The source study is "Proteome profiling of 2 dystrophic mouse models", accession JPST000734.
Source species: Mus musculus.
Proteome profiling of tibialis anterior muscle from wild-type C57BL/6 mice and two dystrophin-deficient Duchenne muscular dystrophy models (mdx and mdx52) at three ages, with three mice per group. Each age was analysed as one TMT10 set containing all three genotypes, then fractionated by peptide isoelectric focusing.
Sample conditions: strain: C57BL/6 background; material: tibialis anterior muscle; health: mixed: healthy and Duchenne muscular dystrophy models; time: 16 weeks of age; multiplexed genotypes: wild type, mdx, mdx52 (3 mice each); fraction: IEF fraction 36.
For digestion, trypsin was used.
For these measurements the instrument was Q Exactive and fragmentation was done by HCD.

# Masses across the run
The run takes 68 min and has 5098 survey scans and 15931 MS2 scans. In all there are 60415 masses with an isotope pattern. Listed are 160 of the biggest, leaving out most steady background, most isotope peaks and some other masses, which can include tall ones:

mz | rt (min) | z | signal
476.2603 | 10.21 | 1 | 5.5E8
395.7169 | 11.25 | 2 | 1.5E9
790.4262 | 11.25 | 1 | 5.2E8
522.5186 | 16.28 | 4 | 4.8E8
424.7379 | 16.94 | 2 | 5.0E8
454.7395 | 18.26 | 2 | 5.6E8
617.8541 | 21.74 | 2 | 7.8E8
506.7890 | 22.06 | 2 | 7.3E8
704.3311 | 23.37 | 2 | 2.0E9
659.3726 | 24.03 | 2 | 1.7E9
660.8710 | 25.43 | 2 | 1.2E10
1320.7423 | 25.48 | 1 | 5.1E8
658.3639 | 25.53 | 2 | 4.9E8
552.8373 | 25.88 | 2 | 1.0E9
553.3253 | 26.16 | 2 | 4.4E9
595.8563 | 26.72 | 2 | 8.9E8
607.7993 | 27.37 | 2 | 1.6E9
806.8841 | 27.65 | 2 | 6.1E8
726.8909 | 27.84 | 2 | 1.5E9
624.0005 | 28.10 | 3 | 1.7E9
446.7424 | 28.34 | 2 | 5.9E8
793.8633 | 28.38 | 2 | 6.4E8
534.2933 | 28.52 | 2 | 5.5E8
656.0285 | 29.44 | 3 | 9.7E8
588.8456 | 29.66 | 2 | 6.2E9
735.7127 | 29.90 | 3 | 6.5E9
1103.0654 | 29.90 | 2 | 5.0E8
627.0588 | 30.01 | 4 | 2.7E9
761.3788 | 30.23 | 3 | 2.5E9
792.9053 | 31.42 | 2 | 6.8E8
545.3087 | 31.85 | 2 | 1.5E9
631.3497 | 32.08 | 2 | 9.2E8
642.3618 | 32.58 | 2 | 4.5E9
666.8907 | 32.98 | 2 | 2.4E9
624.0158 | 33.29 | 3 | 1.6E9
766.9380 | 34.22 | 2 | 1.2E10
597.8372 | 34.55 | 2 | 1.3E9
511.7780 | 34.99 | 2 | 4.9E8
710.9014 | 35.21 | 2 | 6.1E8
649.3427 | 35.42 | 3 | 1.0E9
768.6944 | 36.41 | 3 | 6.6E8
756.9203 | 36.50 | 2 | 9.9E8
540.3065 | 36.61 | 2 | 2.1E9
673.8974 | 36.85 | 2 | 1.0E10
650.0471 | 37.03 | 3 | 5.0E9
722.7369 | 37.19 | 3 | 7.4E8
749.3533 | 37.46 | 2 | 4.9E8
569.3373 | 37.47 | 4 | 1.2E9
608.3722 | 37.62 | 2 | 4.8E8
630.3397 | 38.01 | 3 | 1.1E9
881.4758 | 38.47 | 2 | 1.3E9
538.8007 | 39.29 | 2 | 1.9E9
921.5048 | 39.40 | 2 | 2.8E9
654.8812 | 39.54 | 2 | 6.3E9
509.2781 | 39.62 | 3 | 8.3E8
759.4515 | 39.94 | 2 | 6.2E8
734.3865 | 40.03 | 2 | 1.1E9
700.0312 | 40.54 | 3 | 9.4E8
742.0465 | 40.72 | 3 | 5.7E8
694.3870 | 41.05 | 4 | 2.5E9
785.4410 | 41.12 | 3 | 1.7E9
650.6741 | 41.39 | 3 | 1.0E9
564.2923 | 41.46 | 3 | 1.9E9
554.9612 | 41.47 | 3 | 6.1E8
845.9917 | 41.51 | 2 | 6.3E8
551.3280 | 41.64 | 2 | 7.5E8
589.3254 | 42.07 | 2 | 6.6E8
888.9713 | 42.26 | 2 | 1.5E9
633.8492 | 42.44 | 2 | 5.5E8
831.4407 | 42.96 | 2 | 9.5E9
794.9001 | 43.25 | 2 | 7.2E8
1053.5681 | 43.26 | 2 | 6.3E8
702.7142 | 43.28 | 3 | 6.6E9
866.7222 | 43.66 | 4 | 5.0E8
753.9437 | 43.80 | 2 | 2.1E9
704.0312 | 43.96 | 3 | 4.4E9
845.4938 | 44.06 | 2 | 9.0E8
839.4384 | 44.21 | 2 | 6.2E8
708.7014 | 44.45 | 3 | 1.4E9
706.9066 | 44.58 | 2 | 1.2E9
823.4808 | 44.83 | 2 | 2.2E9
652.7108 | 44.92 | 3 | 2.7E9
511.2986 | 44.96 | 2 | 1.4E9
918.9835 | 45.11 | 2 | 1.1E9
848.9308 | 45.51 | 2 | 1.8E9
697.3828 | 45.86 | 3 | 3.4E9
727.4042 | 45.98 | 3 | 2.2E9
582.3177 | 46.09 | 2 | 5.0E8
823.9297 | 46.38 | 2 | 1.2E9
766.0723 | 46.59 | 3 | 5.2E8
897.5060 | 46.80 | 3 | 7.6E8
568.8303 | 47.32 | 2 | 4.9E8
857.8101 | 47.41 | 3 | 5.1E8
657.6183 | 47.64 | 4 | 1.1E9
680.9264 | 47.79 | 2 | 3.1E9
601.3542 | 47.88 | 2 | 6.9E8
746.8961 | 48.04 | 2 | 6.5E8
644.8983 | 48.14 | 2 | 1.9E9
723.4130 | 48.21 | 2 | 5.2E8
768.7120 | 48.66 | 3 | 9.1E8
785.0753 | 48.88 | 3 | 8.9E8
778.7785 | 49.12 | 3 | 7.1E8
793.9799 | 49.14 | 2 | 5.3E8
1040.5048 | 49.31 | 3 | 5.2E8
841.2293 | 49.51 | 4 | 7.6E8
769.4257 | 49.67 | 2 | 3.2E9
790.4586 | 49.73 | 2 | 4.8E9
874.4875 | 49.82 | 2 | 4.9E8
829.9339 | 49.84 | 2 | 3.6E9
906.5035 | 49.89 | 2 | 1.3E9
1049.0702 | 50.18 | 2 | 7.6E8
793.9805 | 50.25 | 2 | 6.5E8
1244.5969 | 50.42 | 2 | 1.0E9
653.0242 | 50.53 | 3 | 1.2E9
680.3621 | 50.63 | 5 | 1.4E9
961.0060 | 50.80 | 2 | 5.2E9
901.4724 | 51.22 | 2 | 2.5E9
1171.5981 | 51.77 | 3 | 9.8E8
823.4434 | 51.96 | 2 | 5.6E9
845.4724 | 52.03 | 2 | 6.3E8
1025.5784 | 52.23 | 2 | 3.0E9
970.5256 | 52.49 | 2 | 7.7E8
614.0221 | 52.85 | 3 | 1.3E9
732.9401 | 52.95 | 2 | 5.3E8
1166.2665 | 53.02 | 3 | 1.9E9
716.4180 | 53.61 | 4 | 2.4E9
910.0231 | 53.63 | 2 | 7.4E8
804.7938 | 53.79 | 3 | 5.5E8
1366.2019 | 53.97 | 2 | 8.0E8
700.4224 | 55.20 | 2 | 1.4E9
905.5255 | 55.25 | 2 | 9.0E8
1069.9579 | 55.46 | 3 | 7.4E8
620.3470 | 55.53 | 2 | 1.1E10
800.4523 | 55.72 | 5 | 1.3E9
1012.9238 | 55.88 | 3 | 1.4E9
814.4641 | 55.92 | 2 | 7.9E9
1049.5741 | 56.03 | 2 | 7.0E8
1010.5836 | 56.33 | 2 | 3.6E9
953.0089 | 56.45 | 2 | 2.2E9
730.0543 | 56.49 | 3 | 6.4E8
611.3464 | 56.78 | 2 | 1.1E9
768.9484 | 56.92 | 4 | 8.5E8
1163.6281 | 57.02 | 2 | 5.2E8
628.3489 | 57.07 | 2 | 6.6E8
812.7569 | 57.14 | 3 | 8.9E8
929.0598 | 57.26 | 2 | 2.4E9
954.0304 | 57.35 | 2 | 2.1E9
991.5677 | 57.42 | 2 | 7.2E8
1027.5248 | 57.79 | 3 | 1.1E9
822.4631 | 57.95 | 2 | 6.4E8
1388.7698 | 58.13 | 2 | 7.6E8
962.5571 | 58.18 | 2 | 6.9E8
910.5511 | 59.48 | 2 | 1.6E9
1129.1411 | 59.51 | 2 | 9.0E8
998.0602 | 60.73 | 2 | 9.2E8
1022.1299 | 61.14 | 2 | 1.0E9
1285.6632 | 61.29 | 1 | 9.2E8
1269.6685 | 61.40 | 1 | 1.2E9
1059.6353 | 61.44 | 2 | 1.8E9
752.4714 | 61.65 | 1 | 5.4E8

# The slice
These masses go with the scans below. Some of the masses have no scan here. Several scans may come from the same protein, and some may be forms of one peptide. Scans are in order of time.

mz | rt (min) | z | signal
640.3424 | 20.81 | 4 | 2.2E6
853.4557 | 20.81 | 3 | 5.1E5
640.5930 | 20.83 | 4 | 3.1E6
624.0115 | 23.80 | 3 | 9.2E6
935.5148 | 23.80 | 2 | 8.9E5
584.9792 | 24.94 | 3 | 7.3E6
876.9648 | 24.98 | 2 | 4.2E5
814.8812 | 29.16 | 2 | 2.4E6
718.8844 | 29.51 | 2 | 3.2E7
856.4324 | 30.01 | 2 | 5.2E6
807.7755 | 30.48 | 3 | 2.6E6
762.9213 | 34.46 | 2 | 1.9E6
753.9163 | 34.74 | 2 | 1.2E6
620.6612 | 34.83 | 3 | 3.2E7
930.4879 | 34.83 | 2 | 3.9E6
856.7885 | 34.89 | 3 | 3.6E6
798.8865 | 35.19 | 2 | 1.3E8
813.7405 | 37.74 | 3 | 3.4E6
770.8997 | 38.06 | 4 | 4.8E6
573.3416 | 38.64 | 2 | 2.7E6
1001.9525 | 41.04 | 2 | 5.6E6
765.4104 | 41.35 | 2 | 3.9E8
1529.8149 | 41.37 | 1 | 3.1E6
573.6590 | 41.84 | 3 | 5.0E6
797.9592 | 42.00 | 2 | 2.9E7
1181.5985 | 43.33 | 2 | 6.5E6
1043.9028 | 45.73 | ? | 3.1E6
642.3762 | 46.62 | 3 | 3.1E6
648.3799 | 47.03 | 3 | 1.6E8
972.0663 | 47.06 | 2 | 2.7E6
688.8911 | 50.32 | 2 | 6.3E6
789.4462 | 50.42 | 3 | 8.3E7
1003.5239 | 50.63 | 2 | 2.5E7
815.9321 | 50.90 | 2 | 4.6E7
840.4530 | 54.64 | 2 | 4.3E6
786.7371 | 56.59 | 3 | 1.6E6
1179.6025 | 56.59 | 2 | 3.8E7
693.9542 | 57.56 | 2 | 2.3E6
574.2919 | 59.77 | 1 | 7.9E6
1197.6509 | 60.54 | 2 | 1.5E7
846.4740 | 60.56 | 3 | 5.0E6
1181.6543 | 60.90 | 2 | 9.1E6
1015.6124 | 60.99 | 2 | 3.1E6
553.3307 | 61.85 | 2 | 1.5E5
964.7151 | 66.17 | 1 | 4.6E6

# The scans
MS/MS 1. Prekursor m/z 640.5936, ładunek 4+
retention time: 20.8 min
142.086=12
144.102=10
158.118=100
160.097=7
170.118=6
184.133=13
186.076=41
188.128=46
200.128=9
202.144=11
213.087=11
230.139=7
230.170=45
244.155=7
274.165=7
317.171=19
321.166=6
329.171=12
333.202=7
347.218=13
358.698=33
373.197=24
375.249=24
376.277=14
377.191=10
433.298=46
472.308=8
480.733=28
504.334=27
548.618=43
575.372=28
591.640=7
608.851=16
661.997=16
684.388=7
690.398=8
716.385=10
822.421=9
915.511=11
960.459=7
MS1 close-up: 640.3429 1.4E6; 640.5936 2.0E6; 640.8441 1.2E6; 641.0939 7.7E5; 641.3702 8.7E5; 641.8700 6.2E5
Fragment ions: {"230.170": "cleaved tag", "244.155": "y3-NH3++", "358.698": "b4++", "376.277": "y1+", "433.298": "y2+", "480.733": "b6++", "504.334": "y3+", "548.618": "b10+++", "575.372": "y4+", "661.997": "b14+++", "684.388": "DNK(tmt)P internal", "690.398": "y5+", "716.385": "b4+", "822.421": "b10++", "915.511": "y8+", "960.459": "b6+"}
Likeliest peptide: (tmt)-QRSDEDNK(tmt)PDAGPDAAGK(tmt) as its M+1 isotope - 0.90
Protein: A-kinase anchor protein 12 (Akap12, Q9WTQ5)

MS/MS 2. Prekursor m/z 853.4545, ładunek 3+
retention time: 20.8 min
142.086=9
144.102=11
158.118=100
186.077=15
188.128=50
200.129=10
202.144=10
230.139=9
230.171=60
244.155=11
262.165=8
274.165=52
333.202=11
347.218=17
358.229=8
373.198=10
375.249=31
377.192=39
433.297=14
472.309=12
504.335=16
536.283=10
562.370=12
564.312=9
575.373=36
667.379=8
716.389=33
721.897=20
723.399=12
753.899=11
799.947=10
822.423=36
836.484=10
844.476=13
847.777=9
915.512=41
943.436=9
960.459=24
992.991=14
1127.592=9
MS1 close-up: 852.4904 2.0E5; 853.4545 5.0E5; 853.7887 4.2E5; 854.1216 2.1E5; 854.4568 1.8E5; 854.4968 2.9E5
Fragment ions: {"230.171": "cleaved tag", "244.155": "y3-NH3++", "358.229": "b1+", "433.297": "y2+", "504.335": "y3+", "575.373": "y4+", "716.389": "b4+", "799.947": "y12++", "822.423": "b10++", "844.476": "y7+", "847.777": "precursor-NH3+++", "915.512": "y8+", "943.436": "b6-NH3+", "960.459": "b6+", "1127.592": "y10+"}
Likeliest peptide: (tmt)-QRSDEDNK(tmt)PDAGPDAAGK(tmt) - 0.99
Protein: A-kinase anchor protein 12 (Akap12, Q9WTQ5)

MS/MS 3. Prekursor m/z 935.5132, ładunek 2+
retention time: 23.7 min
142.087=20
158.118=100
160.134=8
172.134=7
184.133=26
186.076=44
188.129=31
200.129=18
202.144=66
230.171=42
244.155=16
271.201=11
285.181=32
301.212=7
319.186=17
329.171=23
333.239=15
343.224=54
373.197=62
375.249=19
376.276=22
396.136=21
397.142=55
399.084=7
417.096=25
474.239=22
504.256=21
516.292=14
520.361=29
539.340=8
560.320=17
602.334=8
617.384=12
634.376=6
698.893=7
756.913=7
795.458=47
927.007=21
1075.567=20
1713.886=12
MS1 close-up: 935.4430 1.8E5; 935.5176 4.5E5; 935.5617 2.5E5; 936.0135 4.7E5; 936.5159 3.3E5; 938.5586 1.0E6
Fragment ions: {"230.171": "cleaved tag", "376.276": "y1+", "474.239": "b2+", "539.340": "y2+", "634.376": "y7++", "698.893": "y8++", "795.458": "y5+", "927.007": "precursor-NH3++", "1075.567": "b5+"}
Likeliest peptide: (tmt)-EDEK(tmt)DGQAYK(tmt) - 0.99
Protein: Protein PALS2 (Pals2, Q9JLB0)

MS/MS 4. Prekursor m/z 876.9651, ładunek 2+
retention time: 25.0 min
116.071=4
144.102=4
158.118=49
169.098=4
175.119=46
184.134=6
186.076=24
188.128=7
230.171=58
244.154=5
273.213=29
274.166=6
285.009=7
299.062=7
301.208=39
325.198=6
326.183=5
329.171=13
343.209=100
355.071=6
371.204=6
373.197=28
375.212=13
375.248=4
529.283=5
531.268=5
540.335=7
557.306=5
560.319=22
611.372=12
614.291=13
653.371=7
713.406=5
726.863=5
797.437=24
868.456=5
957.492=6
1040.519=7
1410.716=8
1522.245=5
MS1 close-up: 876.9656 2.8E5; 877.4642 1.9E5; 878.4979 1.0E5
Fragment ions: {"169.098": "PA internal", "175.119": "y1+", "230.171": "cleaved tag", "273.213": "a1+", "301.208": "b1+", "325.198": "y3-H2O+", "326.183": "y3-NH3+", "343.209": "y3+", "371.204": "DVR internal", "540.335": "b4+", "611.372": "b5+", "713.406": "y6+", "726.863": "y15++", "797.437": "b7+", "1040.519": "b10+", "1410.716": "b13+"}
Likeliest peptide: (tmt)-APAAAADAGDVRDPAR - 0.99
Protein: Uncharacterized protein C1orf198 homolog (Q8C3W1)

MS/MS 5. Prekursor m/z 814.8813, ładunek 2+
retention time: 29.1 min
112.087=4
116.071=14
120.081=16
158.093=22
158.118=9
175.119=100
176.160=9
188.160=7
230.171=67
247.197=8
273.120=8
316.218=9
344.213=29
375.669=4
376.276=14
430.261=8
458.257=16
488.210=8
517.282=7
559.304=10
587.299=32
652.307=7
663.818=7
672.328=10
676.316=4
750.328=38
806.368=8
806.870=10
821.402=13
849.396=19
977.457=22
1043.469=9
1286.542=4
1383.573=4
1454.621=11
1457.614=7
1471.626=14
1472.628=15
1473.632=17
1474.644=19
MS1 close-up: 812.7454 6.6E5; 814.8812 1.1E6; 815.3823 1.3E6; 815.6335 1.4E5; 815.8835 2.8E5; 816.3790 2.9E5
Fragment ions: {"112.087": "imm. R-NH3", "120.081": "imm. F", "158.093": "y1-NH3+", "175.119": "y1+", "230.171": "cleaved tag", "273.120": "y2-NH3+", "316.218": "a1+", "344.213": "b1+", "430.261": "a2+", "458.257": "b2+", "488.210": "y4-NH3+", "559.304": "a3+", "587.299": "b3+", "652.307": "y5+", "750.328": "b4+", "806.368": "precursor-NH3++", "806.870": "precursor-NH3++ M+1", "821.402": "a5+", "849.396": "b5+", "977.457": "b6+"}
Likeliest peptide: (tmt)-NNEM(diox)VQFNTDR - 0.90
Protein: Myotilin (Myot, Q9JIF9)

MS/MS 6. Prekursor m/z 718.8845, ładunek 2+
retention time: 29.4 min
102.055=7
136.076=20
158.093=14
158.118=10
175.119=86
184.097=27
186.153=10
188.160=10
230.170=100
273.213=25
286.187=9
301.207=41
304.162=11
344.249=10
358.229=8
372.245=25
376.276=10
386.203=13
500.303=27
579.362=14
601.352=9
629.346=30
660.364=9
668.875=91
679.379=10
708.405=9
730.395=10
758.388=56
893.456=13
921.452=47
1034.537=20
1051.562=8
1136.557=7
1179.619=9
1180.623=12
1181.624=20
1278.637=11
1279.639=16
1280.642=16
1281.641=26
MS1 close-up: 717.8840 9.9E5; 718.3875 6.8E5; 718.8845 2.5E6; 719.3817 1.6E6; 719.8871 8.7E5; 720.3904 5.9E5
Fragment ions: {"102.055": "imm. E", "136.076": "imm. Y", "158.093": "y1-NH3+", "175.119": "y1+", "230.170": "cleaved tag", "273.213": "a1+", "301.207": "b1+", "344.249": "a2+", "372.245": "b2+", "386.203": "y2-NH3+", "500.303": "b3+", "601.352": "a4+", "629.346": "b4+", "679.379": "y4+", "730.395": "a5+", "758.388": "b5+", "893.456": "a6+", "921.452": "b6+", "1034.537": "b7+", "1136.557": "y8+"}
Likeliest peptide: (tmt)-AAQEEYIK(succ)R - 0.90
Protein: Fructose-bisphosphate aldolase A (Aldoa, P05064)

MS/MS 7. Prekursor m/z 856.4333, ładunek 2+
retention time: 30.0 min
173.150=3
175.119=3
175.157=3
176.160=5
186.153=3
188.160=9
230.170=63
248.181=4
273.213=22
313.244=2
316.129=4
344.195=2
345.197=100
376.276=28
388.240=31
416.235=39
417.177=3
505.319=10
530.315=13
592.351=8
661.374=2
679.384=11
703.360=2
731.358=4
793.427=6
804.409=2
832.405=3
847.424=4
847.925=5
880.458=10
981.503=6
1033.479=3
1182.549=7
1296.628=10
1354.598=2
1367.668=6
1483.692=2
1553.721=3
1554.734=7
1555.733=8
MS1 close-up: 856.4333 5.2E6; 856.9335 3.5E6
Fragment ions: {"230.170": "cleaved tag", "316.129": "PW(diox) internal", "345.197": "b1+", "376.276": "y1+", "388.240": "a2+", "416.235": "b2+", "417.177": "PW(diox)T internal", "505.319": "y2+", "592.351": "y3+", "661.374": "y4-H2O+", "679.384": "y4+", "703.360": "a4+", "731.358": "b4+", "793.427": "y5+", "804.409": "a5+", "832.405": "b5+", "847.424": "precursor-H2O++", "847.925": "precursor-NH3++", "880.458": "y6+", "981.503": "y7+", "1033.479": "b7+", "1182.549": "y8-NH3+", "1296.628": "y9+", "1367.668": "y10+"}
Likeliest peptide: (tmt)-DAPW(diox)TSNSSEK(tmt) - 0.90
Protein: Vigilin (Hdlbp, Q8VDJ3)

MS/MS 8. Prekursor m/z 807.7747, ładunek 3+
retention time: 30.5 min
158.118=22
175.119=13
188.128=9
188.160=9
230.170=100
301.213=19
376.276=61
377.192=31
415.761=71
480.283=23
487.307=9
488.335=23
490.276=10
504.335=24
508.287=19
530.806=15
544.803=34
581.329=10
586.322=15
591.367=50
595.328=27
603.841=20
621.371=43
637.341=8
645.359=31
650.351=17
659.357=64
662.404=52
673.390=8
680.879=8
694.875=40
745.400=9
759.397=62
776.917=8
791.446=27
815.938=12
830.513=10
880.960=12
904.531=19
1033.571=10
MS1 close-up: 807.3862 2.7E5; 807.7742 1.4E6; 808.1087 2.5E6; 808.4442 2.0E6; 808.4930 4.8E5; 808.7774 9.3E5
Fragment ions: {"230.170": "cleaved tag", "376.276": "y1+", "415.761": "b3++", "480.283": "b4++", "487.307": "y2-NH3+", "504.335": "y2+", "508.287": "y7-H2O++", "544.803": "b5++", "586.322": "b6-H2O++", "591.367": "y3+", "595.328": "b6++", "650.351": "b7-H2O++", "659.357": "b7++", "662.404": "y4+", "694.875": "b8++", "759.397": "b9++", "791.446": "y5+", "815.938": "b10++", "830.513": "b3+", "904.531": "y6+", "1033.571": "y7+"}
Likeliest peptide: (tmt)-QK(tmt)DEETQAELEASQK(tmt) - 0.75

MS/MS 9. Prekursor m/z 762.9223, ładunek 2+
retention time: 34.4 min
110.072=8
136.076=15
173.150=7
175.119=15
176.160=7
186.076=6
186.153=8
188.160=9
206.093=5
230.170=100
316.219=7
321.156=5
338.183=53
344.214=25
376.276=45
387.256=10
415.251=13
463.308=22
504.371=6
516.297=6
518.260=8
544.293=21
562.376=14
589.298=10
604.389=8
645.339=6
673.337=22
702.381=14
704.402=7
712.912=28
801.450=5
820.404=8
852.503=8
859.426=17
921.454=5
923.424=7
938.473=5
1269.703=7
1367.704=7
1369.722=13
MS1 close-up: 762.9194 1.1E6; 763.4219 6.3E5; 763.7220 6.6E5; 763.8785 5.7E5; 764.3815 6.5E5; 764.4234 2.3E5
Fragment ions: {"230.170": "cleaved tag", "316.219": "a1+", "344.214": "b1+", "376.276": "y1+", "387.256": "a2+", "415.251": "b2+", "516.297": "a3+", "544.293": "b3+", "604.389": "y2+", "645.339": "a4+", "673.337": "b4+", "820.404": "b5+", "852.503": "y4+", "921.454": "b6+"}
Likeliest peptide: (tmt)-NAEEFTK(succ)K(tmt) - 0.90
Protein: Ubiquitin-conjugating enzyme E2 L3 (Ube2l3, P68037)

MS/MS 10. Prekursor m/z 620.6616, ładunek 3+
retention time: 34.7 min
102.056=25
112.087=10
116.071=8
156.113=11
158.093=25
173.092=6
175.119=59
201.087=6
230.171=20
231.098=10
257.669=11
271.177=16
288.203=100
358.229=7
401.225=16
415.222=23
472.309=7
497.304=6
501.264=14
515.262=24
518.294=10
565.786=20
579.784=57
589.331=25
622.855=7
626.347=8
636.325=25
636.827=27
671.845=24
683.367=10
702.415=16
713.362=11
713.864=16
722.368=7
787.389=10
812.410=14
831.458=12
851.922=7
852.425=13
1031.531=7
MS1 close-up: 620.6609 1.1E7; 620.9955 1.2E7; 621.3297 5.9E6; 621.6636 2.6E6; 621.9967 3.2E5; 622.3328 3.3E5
Fragment ions: {"102.056": "imm. E", "112.087": "imm. R-NH3", "158.093": "y1-NH3+", "173.092": "AT internal", "175.119": "y1+", "201.087": "EA internal", "230.171": "cleaved tag", "231.098": "TE internal", "257.669": "b2++", "271.177": "y2-NH3+", "288.203": "y2+", "358.229": "b1+", "415.222": "b5++", "497.304": "b2-NH3+", "501.264": "y4-NH3+", "515.262": "b7++", "518.294": "y4+", "579.784": "b8++", "589.331": "y5+", "626.347": "b3-NH3+", "636.325": "b9++", "636.827": "b9++ M+1", "671.845": "b10++", "683.367": "b4-NH3+", "702.415": "y6+", "713.362": "b11-H2O++", "713.864": "b11-H2O++ M+1", "722.368": "b11++", "812.410": "b5-NH3+", "831.458": "y7+", "1031.531": "y9+"}
Likeliest peptide: (tmt)-QREGEAEELATELR - 0.99
Protein: Serine/threonine-protein kinase SBK2 (Sbk2, P0C5K1)

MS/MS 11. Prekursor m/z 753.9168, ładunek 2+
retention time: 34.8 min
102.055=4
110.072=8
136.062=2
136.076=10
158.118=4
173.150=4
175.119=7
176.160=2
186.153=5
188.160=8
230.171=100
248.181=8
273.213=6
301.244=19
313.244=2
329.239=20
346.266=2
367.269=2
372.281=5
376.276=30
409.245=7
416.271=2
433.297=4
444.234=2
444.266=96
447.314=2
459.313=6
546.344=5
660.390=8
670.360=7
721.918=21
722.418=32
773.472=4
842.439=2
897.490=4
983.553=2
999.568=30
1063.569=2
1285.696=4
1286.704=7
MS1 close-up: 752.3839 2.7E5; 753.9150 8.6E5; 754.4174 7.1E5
Fragment ions: {"102.055": "imm. E", "230.171": "cleaved tag", "301.244": "a1+", "329.239": "b1+", "376.276": "y1+", "416.271": "a2+", "444.266": "b2+", "459.313": "y2-CH4SO+", "546.344": "y3-CH4SO+", "660.390": "y4-CH4SO+", "670.360": "b4+", "721.918": "precursor-CH4SO++", "722.418": "precursor-CH4SO++ M+1", "773.472": "y5-CH4SO+", "897.490": "b6+", "999.568": "y7-CH4SO+", "1063.569": "y7+"}
Likeliest peptide: (tmt)-VDPELNSM(ox)K(tmt) - 0.99
Protein: Beta-gamma crystallin domain containing 3 (Crybg3, A0A338P6N4)

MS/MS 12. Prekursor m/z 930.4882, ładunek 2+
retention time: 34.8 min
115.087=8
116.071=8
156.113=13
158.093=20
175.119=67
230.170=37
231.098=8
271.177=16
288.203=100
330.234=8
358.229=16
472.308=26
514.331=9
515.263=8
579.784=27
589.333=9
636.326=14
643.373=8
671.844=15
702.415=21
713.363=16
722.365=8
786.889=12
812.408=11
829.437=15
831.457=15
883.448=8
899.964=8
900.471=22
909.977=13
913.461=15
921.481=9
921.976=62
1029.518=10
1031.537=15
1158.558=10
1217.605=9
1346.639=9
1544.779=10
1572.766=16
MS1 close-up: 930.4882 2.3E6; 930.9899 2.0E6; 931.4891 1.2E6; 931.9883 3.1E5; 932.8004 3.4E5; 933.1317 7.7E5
The same neutral mass as scan 10, at another charge and at about the same time. The peaks in common include that scan's b10++, b11++, y1+, y2+, y5+, y6+, y7+ and y9+.
Fragment ions: {"158.093": "y1-NH3+", "175.119": "y1+", "230.170": "cleaved tag", "231.098": "TE internal", "271.177": "y2-NH3+", "288.203": "y2+", "330.234": "a1+", "358.229": "b1+", "514.331": "b2+", "515.263": "b7++", "579.784": "b8++", "589.333": "y5+", "636.326": "b9++", "643.373": "b3+", "671.844": "b10++", "702.415": "y6+", "713.363": "b11-H2O++", "722.365": "b11++", "786.889": "b12++", "812.408": "b5-NH3+", "829.437": "b5+", "831.457": "y7+", "883.448": "b6-NH3+", "900.471": "b6+", "921.481": "precursor-H2O++", "921.976": "precursor-NH3++", "1029.518": "b7+", "1031.537": "y9+", "1158.558": "b8+", "1217.605": "y11+", "1346.639": "y12+", "1544.779": "a12+", "1572.766": "b12+"}
Likeliest peptide: (tmt)-QREGEAEELATELR - 0.99
Protein: Serine/threonine-protein kinase SBK2 (Sbk2, P0C5K1)

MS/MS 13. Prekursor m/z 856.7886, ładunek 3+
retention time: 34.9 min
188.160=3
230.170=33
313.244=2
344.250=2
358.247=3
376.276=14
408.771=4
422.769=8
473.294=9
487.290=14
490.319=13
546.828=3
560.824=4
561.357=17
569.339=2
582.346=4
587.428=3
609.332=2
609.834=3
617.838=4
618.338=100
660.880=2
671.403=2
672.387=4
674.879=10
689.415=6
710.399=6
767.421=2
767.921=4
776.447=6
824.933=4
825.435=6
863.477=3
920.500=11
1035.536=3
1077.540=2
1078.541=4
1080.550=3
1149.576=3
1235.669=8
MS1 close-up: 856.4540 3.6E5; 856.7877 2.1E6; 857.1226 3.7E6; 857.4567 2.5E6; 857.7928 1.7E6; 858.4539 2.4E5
Fragment ions: {"230.170": "cleaved tag", "358.247": "b2++", "376.276": "y1+", "422.769": "b3++", "473.294": "y2-NH3+", "487.290": "b4++", "490.319": "y2+", "560.824": "b5++", "561.357": "y3+", "587.428": "b1+", "609.332": "b6-H2O++", "609.834": "b6-H2O++ M+1", "618.338": "b6++", "671.403": "y4-H2O+", "672.387": "y4-NH3+", "674.879": "b7++", "689.415": "y4+", "710.399": "b8++", "767.421": "b9++", "767.921": "b9++ M+1", "776.447": "y5+", "824.933": "b10++", "825.435": "b10++ M+1", "863.477": "y6+", "920.500": "y7+", "1035.536": "y8+", "1149.576": "y9+", "1235.669": "b6+"}
Likeliest peptide: (tmt)-K(tmt)QEEFDIANN(deam)GSSQANK(tmt) - 0.99
Protein: Tripeptidyl-peptidase 2 (Tpp2, Q64514)

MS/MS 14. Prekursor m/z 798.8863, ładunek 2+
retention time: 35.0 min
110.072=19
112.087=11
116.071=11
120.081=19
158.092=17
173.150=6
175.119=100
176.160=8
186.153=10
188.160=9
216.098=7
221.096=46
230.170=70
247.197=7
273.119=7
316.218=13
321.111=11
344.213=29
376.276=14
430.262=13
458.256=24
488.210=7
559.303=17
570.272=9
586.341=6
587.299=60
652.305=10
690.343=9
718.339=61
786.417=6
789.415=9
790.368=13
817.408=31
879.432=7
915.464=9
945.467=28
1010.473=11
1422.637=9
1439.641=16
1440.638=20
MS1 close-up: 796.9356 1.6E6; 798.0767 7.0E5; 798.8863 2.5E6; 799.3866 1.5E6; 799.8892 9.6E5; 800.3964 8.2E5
Compared with scan 5, the neutral mass is about 31.99 Da lighter. Shared peaks include scan 5's b1+, b2+, b3+, y1+ and y5+. Shifted by that mass: scan 5's b4+ to 718.339, b5+ to 817.408, b6+ to 945.467.
Fragment ions: {"112.087": "imm. R-NH3", "120.081": "imm. F", "158.092": "y1-NH3+", "175.119": "y1+", "216.098": "NT internal", "230.170": "cleaved tag", "273.119": "y2-NH3+", "316.218": "a1+", "344.213": "b1+", "430.262": "a2+", "458.256": "b2+", "488.210": "y4-NH3+", "559.303": "a3+", "587.299": "b3+", "652.305": "y5+", "690.343": "a4+", "718.339": "b4+", "789.415": "a5+", "790.368": "precursor-NH3++", "817.408": "b5+", "879.432": "y7+", "945.467": "b6+", "1010.473": "y8+"}
Likeliest peptide: (tmt)-NNEMVQFNTDR - 0.99
Protein: Myotilin (Myot, Q9JIF9)

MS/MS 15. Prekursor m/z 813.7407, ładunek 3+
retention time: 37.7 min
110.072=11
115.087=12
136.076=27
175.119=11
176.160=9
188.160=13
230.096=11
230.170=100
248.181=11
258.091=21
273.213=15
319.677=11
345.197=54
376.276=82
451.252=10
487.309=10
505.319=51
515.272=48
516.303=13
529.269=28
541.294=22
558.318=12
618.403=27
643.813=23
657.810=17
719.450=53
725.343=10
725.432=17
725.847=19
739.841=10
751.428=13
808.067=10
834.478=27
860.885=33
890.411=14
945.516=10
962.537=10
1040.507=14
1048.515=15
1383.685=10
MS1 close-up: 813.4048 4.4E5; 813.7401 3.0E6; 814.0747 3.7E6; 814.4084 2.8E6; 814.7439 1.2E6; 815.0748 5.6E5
Fragment ions: {"136.076": "imm. Y", "230.096": "PC(cam)-CO internal", "230.170": "cleaved tag", "258.091": "PC(cam) internal", "319.677": "b4-NH3++", "345.197": "b1+", "376.276": "y1+", "487.309": "y2-H2O+", "505.319": "y2+", "529.269": "b7++", "541.294": "b3-NH3+", "558.318": "b3+", "618.403": "y3+", "657.810": "b9++", "719.450": "y4+", "751.428": "b5-NH3+", "808.067": "precursor-NH3+++", "834.478": "y5+", "860.885": "b12++", "945.516": "y6-NH3+", "962.537": "y6+", "1040.507": "b7-NH3+"}
Likeliest peptide: (tmt)-DGRPLC(cam)EPC(cam)YQDTLEK(tmt) - 0.99
Protein: Filamin-binding LIM protein 1 (Fblim1, Q71FD7)

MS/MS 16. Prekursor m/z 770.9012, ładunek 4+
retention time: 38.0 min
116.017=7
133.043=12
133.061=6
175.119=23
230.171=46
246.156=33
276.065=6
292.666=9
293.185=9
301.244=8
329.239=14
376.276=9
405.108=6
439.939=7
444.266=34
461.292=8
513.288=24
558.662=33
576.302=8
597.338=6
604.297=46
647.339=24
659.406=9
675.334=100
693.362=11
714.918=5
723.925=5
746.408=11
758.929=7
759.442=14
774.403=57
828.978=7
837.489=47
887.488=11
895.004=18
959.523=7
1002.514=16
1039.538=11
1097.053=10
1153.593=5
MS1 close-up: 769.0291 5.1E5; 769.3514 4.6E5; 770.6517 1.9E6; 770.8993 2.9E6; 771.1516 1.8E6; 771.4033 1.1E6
Fragment ions: {"133.043": "imm. C(cam)", "175.119": "y1+", "230.171": "cleaved tag", "246.156": "y2+", "276.065": "DC(cam) internal", "301.244": "a1+", "329.239": "b1+", "405.108": "DC(cam)E internal", "439.939": "y7+++", "444.266": "b2+", "558.662": "y11+++", "576.302": "a3+", "604.297": "b3+", "647.339": "a4+", "659.406": "y7++", "675.334": "b4+", "693.362": "y14+++", "714.918": "y8-H2O++", "723.925": "y8++", "746.408": "a5+", "759.442": "y9++", "774.403": "b5+", "828.978": "y11-NH3++", "837.489": "y11++", "887.488": "b6+", "895.004": "y12++", "959.523": "y13++", "1002.514": "b7+", "1039.538": "y14++", "1097.053": "y15++", "1153.593": "y16++"}
Likeliest peptide: (tmt)-VDC(cam)AVLDC(cam)EDGVAENK(tmt)K(tmt)NEAR as its M+1 isotope - 0.99
Protein: Citramalyl-CoA lyase, mitochondrial (Clybl, Q8R4N0)

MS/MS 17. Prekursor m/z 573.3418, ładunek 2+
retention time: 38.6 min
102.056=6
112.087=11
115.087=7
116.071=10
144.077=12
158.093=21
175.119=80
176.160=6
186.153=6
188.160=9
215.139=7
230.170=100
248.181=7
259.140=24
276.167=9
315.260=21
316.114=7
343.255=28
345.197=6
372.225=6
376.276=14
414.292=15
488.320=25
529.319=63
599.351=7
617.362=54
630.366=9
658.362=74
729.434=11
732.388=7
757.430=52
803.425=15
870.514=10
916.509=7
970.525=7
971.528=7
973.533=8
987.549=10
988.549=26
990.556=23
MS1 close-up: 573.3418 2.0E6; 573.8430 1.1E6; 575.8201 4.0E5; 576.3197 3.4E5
Fragment ions: {"102.056": "imm. E", "112.087": "imm. R-NH3", "158.093": "y1-NH3+", "175.119": "y1+", "215.139": "IT internal", "230.170": "cleaved tag", "259.140": "y2-NH3+", "276.167": "y2+", "315.260": "a1+", "316.114": "ADE internal", "343.255": "b1+", "372.225": "y3-NH3+", "414.292": "b2+", "488.320": "y4+", "529.319": "b3+", "599.351": "y5-H2O+", "617.362": "y5+", "630.366": "a4+", "658.362": "b4+", "729.434": "a5+", "732.388": "y6+", "757.430": "b5+", "803.425": "y7+", "870.514": "b6+"}
Likeliest peptide: (tmt)-LADEVITR - 0.99
Protein: DDB1- and CUL4-associated factor 6 (Dcaf6, Q9DC22)

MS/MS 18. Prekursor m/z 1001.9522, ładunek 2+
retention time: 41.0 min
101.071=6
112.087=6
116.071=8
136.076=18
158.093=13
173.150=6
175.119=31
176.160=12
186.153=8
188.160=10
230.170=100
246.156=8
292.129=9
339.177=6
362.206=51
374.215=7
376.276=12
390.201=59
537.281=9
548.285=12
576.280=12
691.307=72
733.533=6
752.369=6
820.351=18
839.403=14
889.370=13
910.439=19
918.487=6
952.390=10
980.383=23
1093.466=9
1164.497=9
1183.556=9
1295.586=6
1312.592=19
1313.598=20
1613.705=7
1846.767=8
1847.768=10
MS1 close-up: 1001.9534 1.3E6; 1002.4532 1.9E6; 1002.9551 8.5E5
Fragment ions: {"101.071": "imm. Q", "112.087": "imm. R-NH3", "136.076": "imm. Y", "158.093": "y1-NH3+", "175.119": "y1+", "230.170": "cleaved tag", "246.156": "y2+", "292.129": "QY internal", "362.206": "a1+", "374.215": "y3+", "390.201": "b1+", "537.281": "y4+", "548.285": "a2+", "576.280": "b2+", "691.307": "b3+", "752.369": "y6+", "820.351": "b4+", "839.403": "y7+", "910.439": "y8+", "952.390": "a5+", "980.383": "b5+", "1093.466": "b6+", "1164.497": "b7+", "1183.556": "y10+", "1312.592": "y11+", "1313.598": "y11+ M+1", "1613.705": "y13+"}
Likeliest peptide: (tmt)-C(cam)WDEC(cam)IASSQYQAR - 0.99
Protein: Xanthine dehydrogenase/oxidase (Xdh, Q00519)

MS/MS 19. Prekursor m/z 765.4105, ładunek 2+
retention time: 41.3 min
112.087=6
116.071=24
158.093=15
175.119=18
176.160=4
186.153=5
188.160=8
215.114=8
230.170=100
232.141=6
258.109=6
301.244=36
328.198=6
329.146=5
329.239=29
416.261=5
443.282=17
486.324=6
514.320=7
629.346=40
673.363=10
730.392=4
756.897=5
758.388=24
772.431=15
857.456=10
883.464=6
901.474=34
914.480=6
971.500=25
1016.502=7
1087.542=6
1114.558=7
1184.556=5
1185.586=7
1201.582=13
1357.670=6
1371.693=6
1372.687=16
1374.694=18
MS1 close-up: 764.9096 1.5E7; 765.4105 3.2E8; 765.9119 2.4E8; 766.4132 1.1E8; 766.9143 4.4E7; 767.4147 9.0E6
Fragment ions: {"112.087": "imm. R-NH3", "158.093": "y1-NH3+", "175.119": "y1+", "215.114": "y2-NH3+", "230.170": "cleaved tag", "232.141": "y2+", "258.109": "GGE(me) internal", "301.244": "a1+", "328.198": "y3-NH3+", "329.146": "GGE(me)A internal", "329.239": "b1+", "416.261": "y4+", "443.282": "b2+", "486.324": "a3+", "514.320": "b3+", "629.346": "b4+", "673.363": "y7+", "730.392": "a5+", "756.897": "precursor-NH3++", "758.388": "b5+", "772.431": "y8+", "857.456": "b6+", "883.464": "y9-H2O+", "901.474": "y9+", "914.480": "b7+", "971.500": "b8+", "1016.502": "y10+", "1087.542": "y11+", "1114.558": "b9+", "1184.556": "y12-NH3+", "1185.586": "b10+", "1201.582": "y12+"}
Likeliest peptide: (tmt)-VNADEVGGE(me)ALGR - 0.90
Protein: a variant or close relative of Hemoglobin subunit beta-1 (Hbb-b1, P02088)

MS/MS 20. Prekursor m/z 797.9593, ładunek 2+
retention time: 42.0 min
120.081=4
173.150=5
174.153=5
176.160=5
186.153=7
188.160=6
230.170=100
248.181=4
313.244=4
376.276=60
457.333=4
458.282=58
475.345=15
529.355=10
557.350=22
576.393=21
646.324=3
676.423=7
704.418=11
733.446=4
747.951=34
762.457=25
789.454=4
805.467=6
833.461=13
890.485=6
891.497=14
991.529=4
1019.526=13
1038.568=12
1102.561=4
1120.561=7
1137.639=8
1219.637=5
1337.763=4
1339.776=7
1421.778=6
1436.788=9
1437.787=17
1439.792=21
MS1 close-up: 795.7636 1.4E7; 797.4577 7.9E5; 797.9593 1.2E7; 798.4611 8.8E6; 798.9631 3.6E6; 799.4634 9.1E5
Fragment ions: {"120.081": "imm. F", "230.170": "cleaved tag", "376.276": "y1+", "457.333": "y2-H2O+", "458.282": "b1+", "475.345": "y2+", "529.355": "a2+", "557.350": "b2+", "576.393": "y3+", "676.423": "a3+", "704.418": "b3+", "762.457": "y5+", "805.467": "a4+", "833.461": "b4+", "890.485": "b5+", "891.497": "y6+", "991.529": "a6+", "1019.526": "b6+", "1038.568": "y7+", "1102.561": "b7-H2O+", "1137.639": "y8+", "1219.637": "b8+"}
Likeliest peptide: (tmt)-K(succ)VFEGETVK(tmt) - 0.90
Protein: Myotilin (Myot, Q9JIF9)

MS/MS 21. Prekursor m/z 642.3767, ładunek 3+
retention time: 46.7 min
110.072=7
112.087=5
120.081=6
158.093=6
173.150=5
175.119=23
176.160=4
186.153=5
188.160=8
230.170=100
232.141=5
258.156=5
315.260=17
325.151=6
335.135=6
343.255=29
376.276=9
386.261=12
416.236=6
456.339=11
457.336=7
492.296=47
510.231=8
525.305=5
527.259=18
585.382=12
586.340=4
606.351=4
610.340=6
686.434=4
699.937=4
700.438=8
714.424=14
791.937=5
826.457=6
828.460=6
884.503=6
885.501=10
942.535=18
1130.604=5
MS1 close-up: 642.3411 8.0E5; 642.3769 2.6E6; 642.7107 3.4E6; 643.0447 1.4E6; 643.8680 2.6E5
Fragment ions: {"112.087": "imm. R-NH3", "158.093": "y1-NH3+", "175.119": "y1+", "230.170": "cleaved tag", "258.156": "y2-H2O+", "315.260": "a1+", "343.255": "b1+", "456.339": "b2+", "457.336": "VK(tmt) internal", "492.296": "y7++", "510.231": "y5-NH3+", "527.259": "y5+", "585.382": "b3+", "606.351": "y9++", "686.434": "a4+", "699.937": "b8++", "714.424": "b4+", "791.937": "y12++", "942.535": "b6+"}
Likeliest peptide: (tmt)-IIEELDVK(tmt)PD(-h2o)GTR - 0.75; or (tmt)-IIEELDVK(tmt)PDGT(-h2o)R - 0.10
Protein: Collagen alpha-3(VI) chain (Col6a3, E9PWQ3)

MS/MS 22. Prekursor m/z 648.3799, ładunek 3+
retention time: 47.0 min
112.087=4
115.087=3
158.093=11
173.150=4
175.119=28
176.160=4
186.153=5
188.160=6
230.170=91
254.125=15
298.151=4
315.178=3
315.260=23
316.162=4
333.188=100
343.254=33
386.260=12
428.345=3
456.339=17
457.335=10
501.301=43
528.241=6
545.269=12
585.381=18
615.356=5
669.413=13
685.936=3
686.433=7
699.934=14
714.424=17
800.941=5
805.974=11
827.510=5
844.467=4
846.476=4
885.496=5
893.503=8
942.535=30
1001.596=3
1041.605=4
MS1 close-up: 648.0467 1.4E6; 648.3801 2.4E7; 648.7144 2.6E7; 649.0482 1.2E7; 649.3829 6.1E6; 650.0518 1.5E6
Fragment ions: {"112.087": "imm. R-NH3", "158.093": "y1-NH3+", "175.119": "y1+", "230.170": "cleaved tag", "315.178": "y3-H2O+", "315.260": "a1+", "316.162": "y3-NH3+", "333.188": "y3+", "343.254": "b1+", "428.345": "a2+", "456.339": "b2+", "457.335": "VK(tmt) internal", "501.301": "y7++", "528.241": "y5-NH3+", "545.269": "y5+", "585.381": "b3+", "615.356": "y9++", "669.413": "DVK(tmt)P internal", "686.433": "a4+", "699.934": "b8++", "714.424": "b4+", "800.941": "y12++", "805.974": "b10++", "827.510": "b5+", "885.496": "y6-NH3+", "942.535": "b6+", "1001.596": "y7+", "1041.605": "b7+"}
Likeliest peptide: (tmt)-IIEELDVK(tmt)PDGTR - 0.99
Protein: Collagen alpha-3(VI) chain (Col6a3, E9PWQ3)

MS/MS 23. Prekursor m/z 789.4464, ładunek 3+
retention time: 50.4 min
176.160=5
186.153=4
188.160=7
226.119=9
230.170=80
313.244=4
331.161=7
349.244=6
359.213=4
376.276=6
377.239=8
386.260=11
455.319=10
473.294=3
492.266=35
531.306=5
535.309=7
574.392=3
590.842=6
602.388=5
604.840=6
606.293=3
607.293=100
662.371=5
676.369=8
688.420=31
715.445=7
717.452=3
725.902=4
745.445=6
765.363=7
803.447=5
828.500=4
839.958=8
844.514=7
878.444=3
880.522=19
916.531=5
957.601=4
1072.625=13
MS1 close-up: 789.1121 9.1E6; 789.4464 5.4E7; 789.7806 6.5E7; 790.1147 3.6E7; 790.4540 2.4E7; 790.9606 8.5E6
Fragment ions: {"226.119": "PQ internal", "230.170": "cleaved tag", "331.161": "y3+", "349.244": "a1+", "377.239": "b1+", "455.319": "PK(tmt) internal", "473.294": "DK(tmt) internal", "492.266": "b2+", "531.306": "b5++", "602.388": "PK(tmt)F internal", "604.840": "b6++", "607.293": "b3+", "676.369": "b7++", "688.420": "y4+", "725.902": "b8++", "745.445": "PK(tmt)FE(me) internal", "803.447": "y5+", "839.958": "b10++", "844.514": "PK(tmt)FE(me)V internal", "880.522": "y11++", "916.531": "y6+", "957.601": "PK(tmt)FE(me)VI internal"}
Likeliest peptide: (tmt)-FDDPK(tmt)FE(me)VIDK(tmt)PQS - 0.90
Protein: ATP synthase peripheral stalk subunit F6, mitochondrial (Atp5pf, P97450)

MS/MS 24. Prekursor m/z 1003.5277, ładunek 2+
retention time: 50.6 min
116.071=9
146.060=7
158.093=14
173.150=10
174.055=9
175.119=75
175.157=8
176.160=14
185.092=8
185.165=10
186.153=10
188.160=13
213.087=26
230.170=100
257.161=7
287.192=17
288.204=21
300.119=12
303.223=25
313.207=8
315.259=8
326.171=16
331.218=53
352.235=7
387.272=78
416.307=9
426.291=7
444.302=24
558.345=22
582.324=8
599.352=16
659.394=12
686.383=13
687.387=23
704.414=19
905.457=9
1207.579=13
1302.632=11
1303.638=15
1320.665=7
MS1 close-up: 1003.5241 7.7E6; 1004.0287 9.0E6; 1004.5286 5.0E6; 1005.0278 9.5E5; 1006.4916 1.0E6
Fragment ions: {"158.093": "y1-NH3+", "175.119": "y1+", "185.092": "SP internal", "213.087": "PD internal", "230.170": "cleaved tag", "257.161": "y2-NH3+", "300.119": "SPD internal", "303.223": "a1+", "326.171": "PDL internal", "331.218": "b1+", "387.272": "y3+", "416.307": "a2+", "426.291": "b2-H2O+", "444.302": "b2+", "558.345": "b3+", "582.324": "y5-NH3+", "599.352": "y5+", "659.394": "a4+", "686.383": "y6+", "687.387": "b4+", "905.457": "b5+", "1207.579": "b8+", "1303.638": "b9-NH3+", "1320.665": "b9+"}
Likeliest peptide: (tmt)-TLNEW(diox)SSQISPDLVR - 0.90
Protein: Glutamate--cysteine ligase regulatory subunit (Gclm, O09172)

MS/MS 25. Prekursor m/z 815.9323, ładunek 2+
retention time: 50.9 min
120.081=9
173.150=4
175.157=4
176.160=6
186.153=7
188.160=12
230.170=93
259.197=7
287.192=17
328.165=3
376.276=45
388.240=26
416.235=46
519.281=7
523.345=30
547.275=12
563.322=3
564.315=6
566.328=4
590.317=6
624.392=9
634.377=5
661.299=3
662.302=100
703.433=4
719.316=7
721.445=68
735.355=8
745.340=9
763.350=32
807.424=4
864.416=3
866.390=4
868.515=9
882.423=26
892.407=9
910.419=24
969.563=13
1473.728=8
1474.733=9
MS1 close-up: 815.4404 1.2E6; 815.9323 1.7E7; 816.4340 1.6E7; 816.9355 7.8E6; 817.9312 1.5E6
Fragment ions: {"120.081": "imm. F", "230.170": "cleaved tag", "259.197": "a1+", "287.192": "b1+", "376.276": "y1+", "388.240": "a2+", "416.235": "b2+", "519.281": "a3+", "523.345": "y2+", "547.275": "b3+", "624.392": "y3+", "662.302": "b4+", "703.433": "y4-H2O+", "721.445": "y4+", "735.355": "a5+", "745.340": "b5-H2O+", "763.350": "b5+", "807.424": "precursor-NH3++", "868.515": "y5+", "882.423": "a6+", "892.407": "b6-H2O+", "910.419": "b6+", "969.563": "y6+"}
Likeliest peptide: (tmt)-GEMDTFPTFK(tmt) - 0.99
Protein: ATP synthase peripheral stalk subunit F6, mitochondrial (Atp5pf, P97450)

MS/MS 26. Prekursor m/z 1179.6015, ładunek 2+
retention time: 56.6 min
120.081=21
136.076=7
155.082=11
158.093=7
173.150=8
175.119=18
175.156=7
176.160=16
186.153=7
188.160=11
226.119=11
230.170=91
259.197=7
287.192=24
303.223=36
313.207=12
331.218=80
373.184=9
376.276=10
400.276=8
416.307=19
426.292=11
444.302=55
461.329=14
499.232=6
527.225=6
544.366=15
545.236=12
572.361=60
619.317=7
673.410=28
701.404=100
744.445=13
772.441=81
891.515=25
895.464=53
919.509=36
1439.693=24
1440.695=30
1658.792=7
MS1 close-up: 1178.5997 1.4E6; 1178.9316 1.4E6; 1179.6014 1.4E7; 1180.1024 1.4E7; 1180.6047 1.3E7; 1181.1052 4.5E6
Fragment ions: {"120.081": "imm. F", "136.076": "imm. Y", "155.082": "PG internal", "158.093": "y1-NH3+", "175.119": "y1+", "226.119": "PGA internal", "230.170": "cleaved tag", "303.223": "a1+", "331.218": "b1+", "373.184": "y3-NH3+", "416.307": "a2+", "426.292": "b2-H2O+", "444.302": "b2+", "544.366": "a3+", "545.236": "PGAFGD internal", "572.361": "b3+", "619.317": "y5+", "673.410": "a4+", "701.404": "b4+", "744.445": "a5+", "772.441": "b5+", "891.515": "a6+", "895.464": "y7+", "919.509": "b6+", "1439.693": "y13+", "1440.695": "y13+ M+1"}
Likeliest peptide: (tmt)-TLQEAFPGAFGDLYTQNTR - 0.99
Protein: Glypican-1 (Gpc1, Q9QZF2)

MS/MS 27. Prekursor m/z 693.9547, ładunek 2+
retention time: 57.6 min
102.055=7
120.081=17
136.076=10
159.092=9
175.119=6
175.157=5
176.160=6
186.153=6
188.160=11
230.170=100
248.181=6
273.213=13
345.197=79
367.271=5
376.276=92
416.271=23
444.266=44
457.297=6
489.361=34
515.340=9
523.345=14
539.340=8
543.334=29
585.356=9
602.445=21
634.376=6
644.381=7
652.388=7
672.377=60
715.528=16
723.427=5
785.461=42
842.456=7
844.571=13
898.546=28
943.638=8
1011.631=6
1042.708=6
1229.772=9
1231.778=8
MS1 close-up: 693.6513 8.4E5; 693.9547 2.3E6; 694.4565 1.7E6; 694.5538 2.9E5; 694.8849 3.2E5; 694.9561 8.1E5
Fragment ions: {"102.055": "imm. E", "230.170": "cleaved tag", "345.197": "b1+", "376.276": "y1+", "416.271": "a2+", "444.266": "b2+", "489.361": "y2+", "515.340": "a3+", "543.334": "b3+", "602.445": "y3+", "644.381": "a4+", "672.377": "b4+", "715.528": "y4+", "785.461": "b5+", "844.571": "y5+", "898.546": "b6+", "943.638": "y6+", "1011.631": "b7+", "1042.708": "y7+"}
Likeliest peptide: (tmt)-DVVELLIK(tmt) - 0.50; or (tmt)-DVVELLLK(tmt) - 0.50
Protein: Microtubule-associated serine/threonine-protein kinase 3 (Mast3, Q3U214) (or a close relative)

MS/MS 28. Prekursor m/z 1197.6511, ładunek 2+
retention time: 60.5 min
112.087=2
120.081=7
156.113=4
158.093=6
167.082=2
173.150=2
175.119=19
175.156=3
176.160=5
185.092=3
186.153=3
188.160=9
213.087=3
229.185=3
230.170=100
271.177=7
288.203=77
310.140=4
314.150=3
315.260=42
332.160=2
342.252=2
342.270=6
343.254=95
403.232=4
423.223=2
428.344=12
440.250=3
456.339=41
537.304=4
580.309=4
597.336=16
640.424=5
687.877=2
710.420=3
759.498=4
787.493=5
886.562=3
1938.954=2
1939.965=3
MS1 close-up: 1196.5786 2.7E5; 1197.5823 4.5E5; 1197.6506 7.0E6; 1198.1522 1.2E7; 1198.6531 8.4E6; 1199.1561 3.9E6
Fragment ions: {"112.087": "imm. R-NH3", "120.081": "imm. F", "158.093": "y1-NH3+", "167.082": "PS-H2O internal", "175.119": "y1+", "185.092": "PS internal", "213.087": "PD internal", "230.170": "cleaved tag", "271.177": "y2-NH3+", "288.203": "y2+", "310.140": "PPD internal", "314.150": "PSF-H2O internal", "315.260": "a1+", "332.160": "PSF internal", "343.254": "b1+", "403.232": "y3+", "423.223": "LPPD internal", "428.344": "a2+", "456.339": "b2+", "580.309": "y5-NH3+", "597.336": "y5+", "640.424": "b4+", "710.420": "y6+", "759.498": "a5+", "787.493": "b5+", "886.562": "b6+", "1938.954": "y17+", "1939.965": "y17+ M+1"}
Likeliest peptide: (tmt)-LLPSFVSSENAFYLPPDLR - 0.99
Protein: Collagen alpha-3(VI) chain (Col6a3, E9PWQ3)

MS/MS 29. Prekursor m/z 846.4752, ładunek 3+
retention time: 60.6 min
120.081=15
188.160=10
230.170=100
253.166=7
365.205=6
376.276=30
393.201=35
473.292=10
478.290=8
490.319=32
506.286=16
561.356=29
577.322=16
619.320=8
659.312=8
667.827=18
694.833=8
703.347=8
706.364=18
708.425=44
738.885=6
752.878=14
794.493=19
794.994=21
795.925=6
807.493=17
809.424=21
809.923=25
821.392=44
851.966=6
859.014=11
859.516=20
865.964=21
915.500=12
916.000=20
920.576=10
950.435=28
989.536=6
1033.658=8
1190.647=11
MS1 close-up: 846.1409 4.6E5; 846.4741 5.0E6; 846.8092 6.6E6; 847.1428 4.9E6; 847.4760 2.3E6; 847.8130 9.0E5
Fragment ions: {"120.081": "imm. F", "230.170": "cleaved tag", "365.205": "a1+", "376.276": "y1+", "393.201": "b1+", "473.292": "y2-NH3+", "478.290": "a2+", "490.319": "y2+", "506.286": "b2+", "561.356": "y3+", "577.322": "b3+", "659.312": "b9-NH3++", "667.827": "b9++", "694.833": "b10-NH3++", "703.347": "b10++", "706.364": "b4+", "708.425": "y4+", "752.878": "b11++", "794.493": "y12++", "794.994": "y12++ M+1", "807.493": "y5+", "809.424": "b12++", "809.923": "b12++ M+1", "821.392": "b5+", "859.014": "y13++", "859.516": "y13++ M+1", "865.964": "b13++", "915.500": "b14++", "916.000": "b14++ M+1", "920.576": "y6+", "950.435": "b6+", "1033.658": "y7+"}
Likeliest peptide: (tmt)-M(diox)LAEDELRDAVLLVFANK(tmt) - 0.90
Protein: ADP-ribosylation factor 1 (Arf1, P84078) (or a close relative)

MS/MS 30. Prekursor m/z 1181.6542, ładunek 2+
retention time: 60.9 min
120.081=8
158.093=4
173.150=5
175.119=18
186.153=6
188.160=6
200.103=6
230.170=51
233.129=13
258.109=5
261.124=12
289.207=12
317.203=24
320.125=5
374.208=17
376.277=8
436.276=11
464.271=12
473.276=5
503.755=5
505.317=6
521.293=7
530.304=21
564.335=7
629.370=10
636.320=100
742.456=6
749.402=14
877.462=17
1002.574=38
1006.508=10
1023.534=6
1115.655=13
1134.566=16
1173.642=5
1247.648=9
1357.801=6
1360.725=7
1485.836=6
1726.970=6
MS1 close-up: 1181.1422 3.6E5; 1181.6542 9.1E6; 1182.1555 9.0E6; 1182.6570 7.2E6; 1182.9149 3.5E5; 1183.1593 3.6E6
Fragment ions: {"120.081": "imm. F", "158.093": "y1-NH3+", "175.119": "y1+", "200.103": "AQ internal", "230.170": "cleaved tag", "233.129": "PY-CO internal", "258.109": "QE internal", "261.124": "PY internal", "289.207": "a1+", "317.203": "b1+", "320.125": "FGD internal", "374.208": "LPY internal", "436.276": "a2+", "464.271": "b2+", "473.276": "PYLV internal", "521.293": "b3+", "530.304": "y5+", "629.370": "y6+", "636.320": "b4+", "742.456": "y7+", "749.402": "b5+", "877.462": "b6+", "1002.574": "y9+", "1006.508": "b7+", "1115.655": "y10+", "1134.566": "b8+", "1247.648": "b9+", "1360.725": "b10+", "1485.836": "y13+", "1726.970": "y15+"}
Likeliest peptide: (tmt)-SFGDLQEQILPYLVGVAQR - 0.99
Protein: Collagen alpha-3(VI) chain (Col6a3, E9PWQ3)

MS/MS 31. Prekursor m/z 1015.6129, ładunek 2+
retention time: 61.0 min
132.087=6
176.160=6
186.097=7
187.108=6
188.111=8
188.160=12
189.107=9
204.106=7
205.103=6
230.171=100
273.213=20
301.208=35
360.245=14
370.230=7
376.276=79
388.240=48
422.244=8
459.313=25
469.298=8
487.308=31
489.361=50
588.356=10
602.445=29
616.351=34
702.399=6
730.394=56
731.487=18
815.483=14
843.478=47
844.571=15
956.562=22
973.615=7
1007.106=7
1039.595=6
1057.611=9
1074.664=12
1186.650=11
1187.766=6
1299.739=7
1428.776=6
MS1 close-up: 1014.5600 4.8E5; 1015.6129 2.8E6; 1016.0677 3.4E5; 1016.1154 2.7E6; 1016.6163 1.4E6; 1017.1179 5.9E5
Fragment ions: {"187.108": "SV internal", "230.171": "cleaved tag", "273.213": "a1+", "301.208": "b1+", "360.245": "a2+", "370.230": "b2-H2O+", "376.276": "y1+", "388.240": "b2+", "459.313": "a3+", "469.298": "b3-H2O+", "487.308": "b3+", "489.361": "y2+", "588.356": "a4+", "602.445": "y3+", "616.351": "b4+", "702.399": "a5+", "730.394": "b5+", "731.487": "y4+", "815.483": "a6+", "843.478": "b6+", "844.571": "y5+", "956.562": "b7+", "973.615": "y6+", "1007.106": "precursor-NH3++", "1039.595": "b8-H2O+", "1057.611": "b8+", "1074.664": "y7+", "1186.650": "b9+", "1299.739": "b10+", "1428.776": "b11+"}
Likeliest peptide: (tmt)-ASVENLLTEIEILK(tmt) - 0.99
Protein: Serine/threonine-protein kinase ULK3 (Ulk3, Q3U3Q1)

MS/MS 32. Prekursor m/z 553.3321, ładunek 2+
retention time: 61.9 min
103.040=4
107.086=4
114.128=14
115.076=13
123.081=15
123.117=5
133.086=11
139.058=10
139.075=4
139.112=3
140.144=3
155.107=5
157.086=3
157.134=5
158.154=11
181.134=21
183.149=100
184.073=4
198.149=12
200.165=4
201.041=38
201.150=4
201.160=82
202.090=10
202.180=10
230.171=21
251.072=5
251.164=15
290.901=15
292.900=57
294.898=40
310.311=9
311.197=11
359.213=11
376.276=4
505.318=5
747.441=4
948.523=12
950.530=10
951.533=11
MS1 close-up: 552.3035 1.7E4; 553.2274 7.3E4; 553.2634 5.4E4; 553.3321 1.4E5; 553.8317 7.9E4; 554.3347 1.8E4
Fragment ions: none
Likeliest peptide: unassigned

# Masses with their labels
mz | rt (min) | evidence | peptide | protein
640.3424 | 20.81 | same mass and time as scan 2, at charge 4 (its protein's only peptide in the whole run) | (tmt)-QRSDEDNK(tmt)PDAGPDAAGK(tmt) | Akap12 (rests on one peptide)
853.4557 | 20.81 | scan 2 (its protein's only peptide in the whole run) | (tmt)-QRSDEDNK(tmt)PDAGPDAAGK(tmt) | Akap12 (rests on one peptide)
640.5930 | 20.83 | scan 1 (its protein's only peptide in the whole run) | (tmt)-QRSDEDNK(tmt)PDAGPDAAGK(tmt) as its M+1 isotope | Akap12 (rests on one peptide)
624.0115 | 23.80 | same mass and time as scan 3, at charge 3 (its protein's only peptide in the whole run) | (tmt)-EDEK(tmt)DGQAYK(tmt) | Pals2 (rests on one peptide)
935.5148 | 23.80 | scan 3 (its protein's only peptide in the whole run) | (tmt)-EDEK(tmt)DGQAYK(tmt) | Pals2 (rests on one peptide)
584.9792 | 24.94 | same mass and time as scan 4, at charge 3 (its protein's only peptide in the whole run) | (tmt)-APAAAADAGDVRDPAR | Uncharacterized protein C1orf198 homolog (Q8C3W1) (rests on one peptide)
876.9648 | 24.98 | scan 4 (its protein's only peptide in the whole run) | (tmt)-APAAAADAGDVRDPAR | Uncharacterized protein C1orf198 homolog (Q8C3W1) (rests on one peptide)
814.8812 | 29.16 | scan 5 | (tmt)-NNEM(diox)VQFNTDR | Myot
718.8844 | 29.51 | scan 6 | (tmt)-AAQEEYIK(succ)R | Aldoa
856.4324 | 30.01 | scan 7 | (tmt)-DAPW(diox)TSNSSEK(tmt) | Hdlbp
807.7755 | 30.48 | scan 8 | (tmt)-QK(tmt)DEETQAELEASQK(tmt) (uncertain) | -
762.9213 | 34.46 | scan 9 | (tmt)-NAEEFTK(succ)K(tmt) | Ube2l3
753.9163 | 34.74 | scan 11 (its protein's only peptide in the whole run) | (tmt)-VDPELNSM(ox)K(tmt) | Crybg3 (rests on one peptide)
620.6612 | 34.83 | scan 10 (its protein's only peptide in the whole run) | (tmt)-QREGEAEELATELR | Sbk2 (rests on one peptide)
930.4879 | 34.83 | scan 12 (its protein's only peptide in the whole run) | (tmt)-QREGEAEELATELR | Sbk2 (rests on one peptide)
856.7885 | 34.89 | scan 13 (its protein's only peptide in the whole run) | (tmt)-K(tmt)QEEFDIANN(deam)GSSQANK(tmt) | Tpp2 (rests on one peptide)
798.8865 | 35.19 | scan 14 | (tmt)-NNEMVQFNTDR | Myot
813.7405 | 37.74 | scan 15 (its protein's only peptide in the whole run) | (tmt)-DGRPLC(cam)EPC(cam)YQDTLEK(tmt) | Fblim1 (rests on one peptide)
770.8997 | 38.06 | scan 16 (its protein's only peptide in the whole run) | (tmt)-VDC(cam)AVLDC(cam)EDGVAENK(tmt)K(tmt)NEAR as its M+1 isotope | Clybl (rests on one peptide)
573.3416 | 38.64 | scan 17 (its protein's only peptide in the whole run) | (tmt)-LADEVITR | Dcaf6 (rests on one peptide)
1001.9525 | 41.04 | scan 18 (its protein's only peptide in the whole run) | (tmt)-C(cam)WDEC(cam)IASSQYQAR | Xdh (rests on one peptide)
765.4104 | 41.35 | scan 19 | (tmt)-VNADEVGGE(me)ALGR | a variant or close relative of Hbb-b1
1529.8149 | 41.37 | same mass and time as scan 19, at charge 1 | (tmt)-VNADEVGGE(me)ALGR | a variant or close relative of Hbb-b1
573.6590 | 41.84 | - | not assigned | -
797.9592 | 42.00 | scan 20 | (tmt)-K(succ)VFEGETVK(tmt) | Myot
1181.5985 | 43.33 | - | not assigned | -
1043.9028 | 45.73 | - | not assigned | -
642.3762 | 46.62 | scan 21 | (tmt)-IIEELDVK(tmt)PD(-h2o)GTR (site uncertain) | Col6a3
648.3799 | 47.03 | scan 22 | (tmt)-IIEELDVK(tmt)PDGTR | Col6a3
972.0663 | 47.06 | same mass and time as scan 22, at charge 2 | (tmt)-IIEELDVK(tmt)PDGTR | Col6a3
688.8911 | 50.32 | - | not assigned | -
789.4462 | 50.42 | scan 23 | (tmt)-FDDPK(tmt)FE(me)VIDK(tmt)PQS | Atp5pf
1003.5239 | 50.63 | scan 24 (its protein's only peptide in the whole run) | (tmt)-TLNEW(diox)SSQISPDLVR | Gclm (rests on one peptide)
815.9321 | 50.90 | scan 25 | (tmt)-GEMDTFPTFK(tmt) | Atp5pf
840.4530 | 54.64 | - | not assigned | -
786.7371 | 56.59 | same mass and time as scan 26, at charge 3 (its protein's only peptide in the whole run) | (tmt)-TLQEAFPGAFGDLYTQNTR | Gpc1 (rests on one peptide)
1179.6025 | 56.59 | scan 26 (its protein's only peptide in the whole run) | (tmt)-TLQEAFPGAFGDLYTQNTR | Gpc1 (rests on one peptide)
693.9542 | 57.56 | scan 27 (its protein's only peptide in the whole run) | (tmt)-DVVELLIK(tmt) (I or L uncertain) | Mast3 (or a close relative) (rests on one peptide)
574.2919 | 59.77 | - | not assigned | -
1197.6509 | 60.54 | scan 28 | (tmt)-LLPSFVSSENAFYLPPDLR | Col6a3
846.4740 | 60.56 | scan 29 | (tmt)-M(diox)LAEDELRDAVLLVFANK(tmt) | Arf1 (or a close relative)
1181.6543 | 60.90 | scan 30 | (tmt)-SFGDLQEQILPYLVGVAQR | Col6a3
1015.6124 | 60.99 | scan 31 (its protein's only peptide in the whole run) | (tmt)-ASVENLLTEIEILK(tmt) | Ulk3 (rests on one peptide)
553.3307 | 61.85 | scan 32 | not assigned | -
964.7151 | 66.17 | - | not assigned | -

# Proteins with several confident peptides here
- Scans 5, 14 and 20: 2 peptides of Myotilin (Myot, Q9JIF9). These scans cover residues 357-365 and 383-393 of its 496 residues.
- Scans 21, 22, 28 and 30: 3 peptides of Collagen alpha-3(VI) chain (Col6a3, E9PWQ3). These scans cover residues 406-424, 861-873 and 2812-2830 of its 3284 residues.
- Scans 23 and 25: 2 peptides of ATP synthase peripheral stalk subunit F6, mitochondrial (Atp5pf, P97450). These scans cover residues 85-108 of its 108 residues.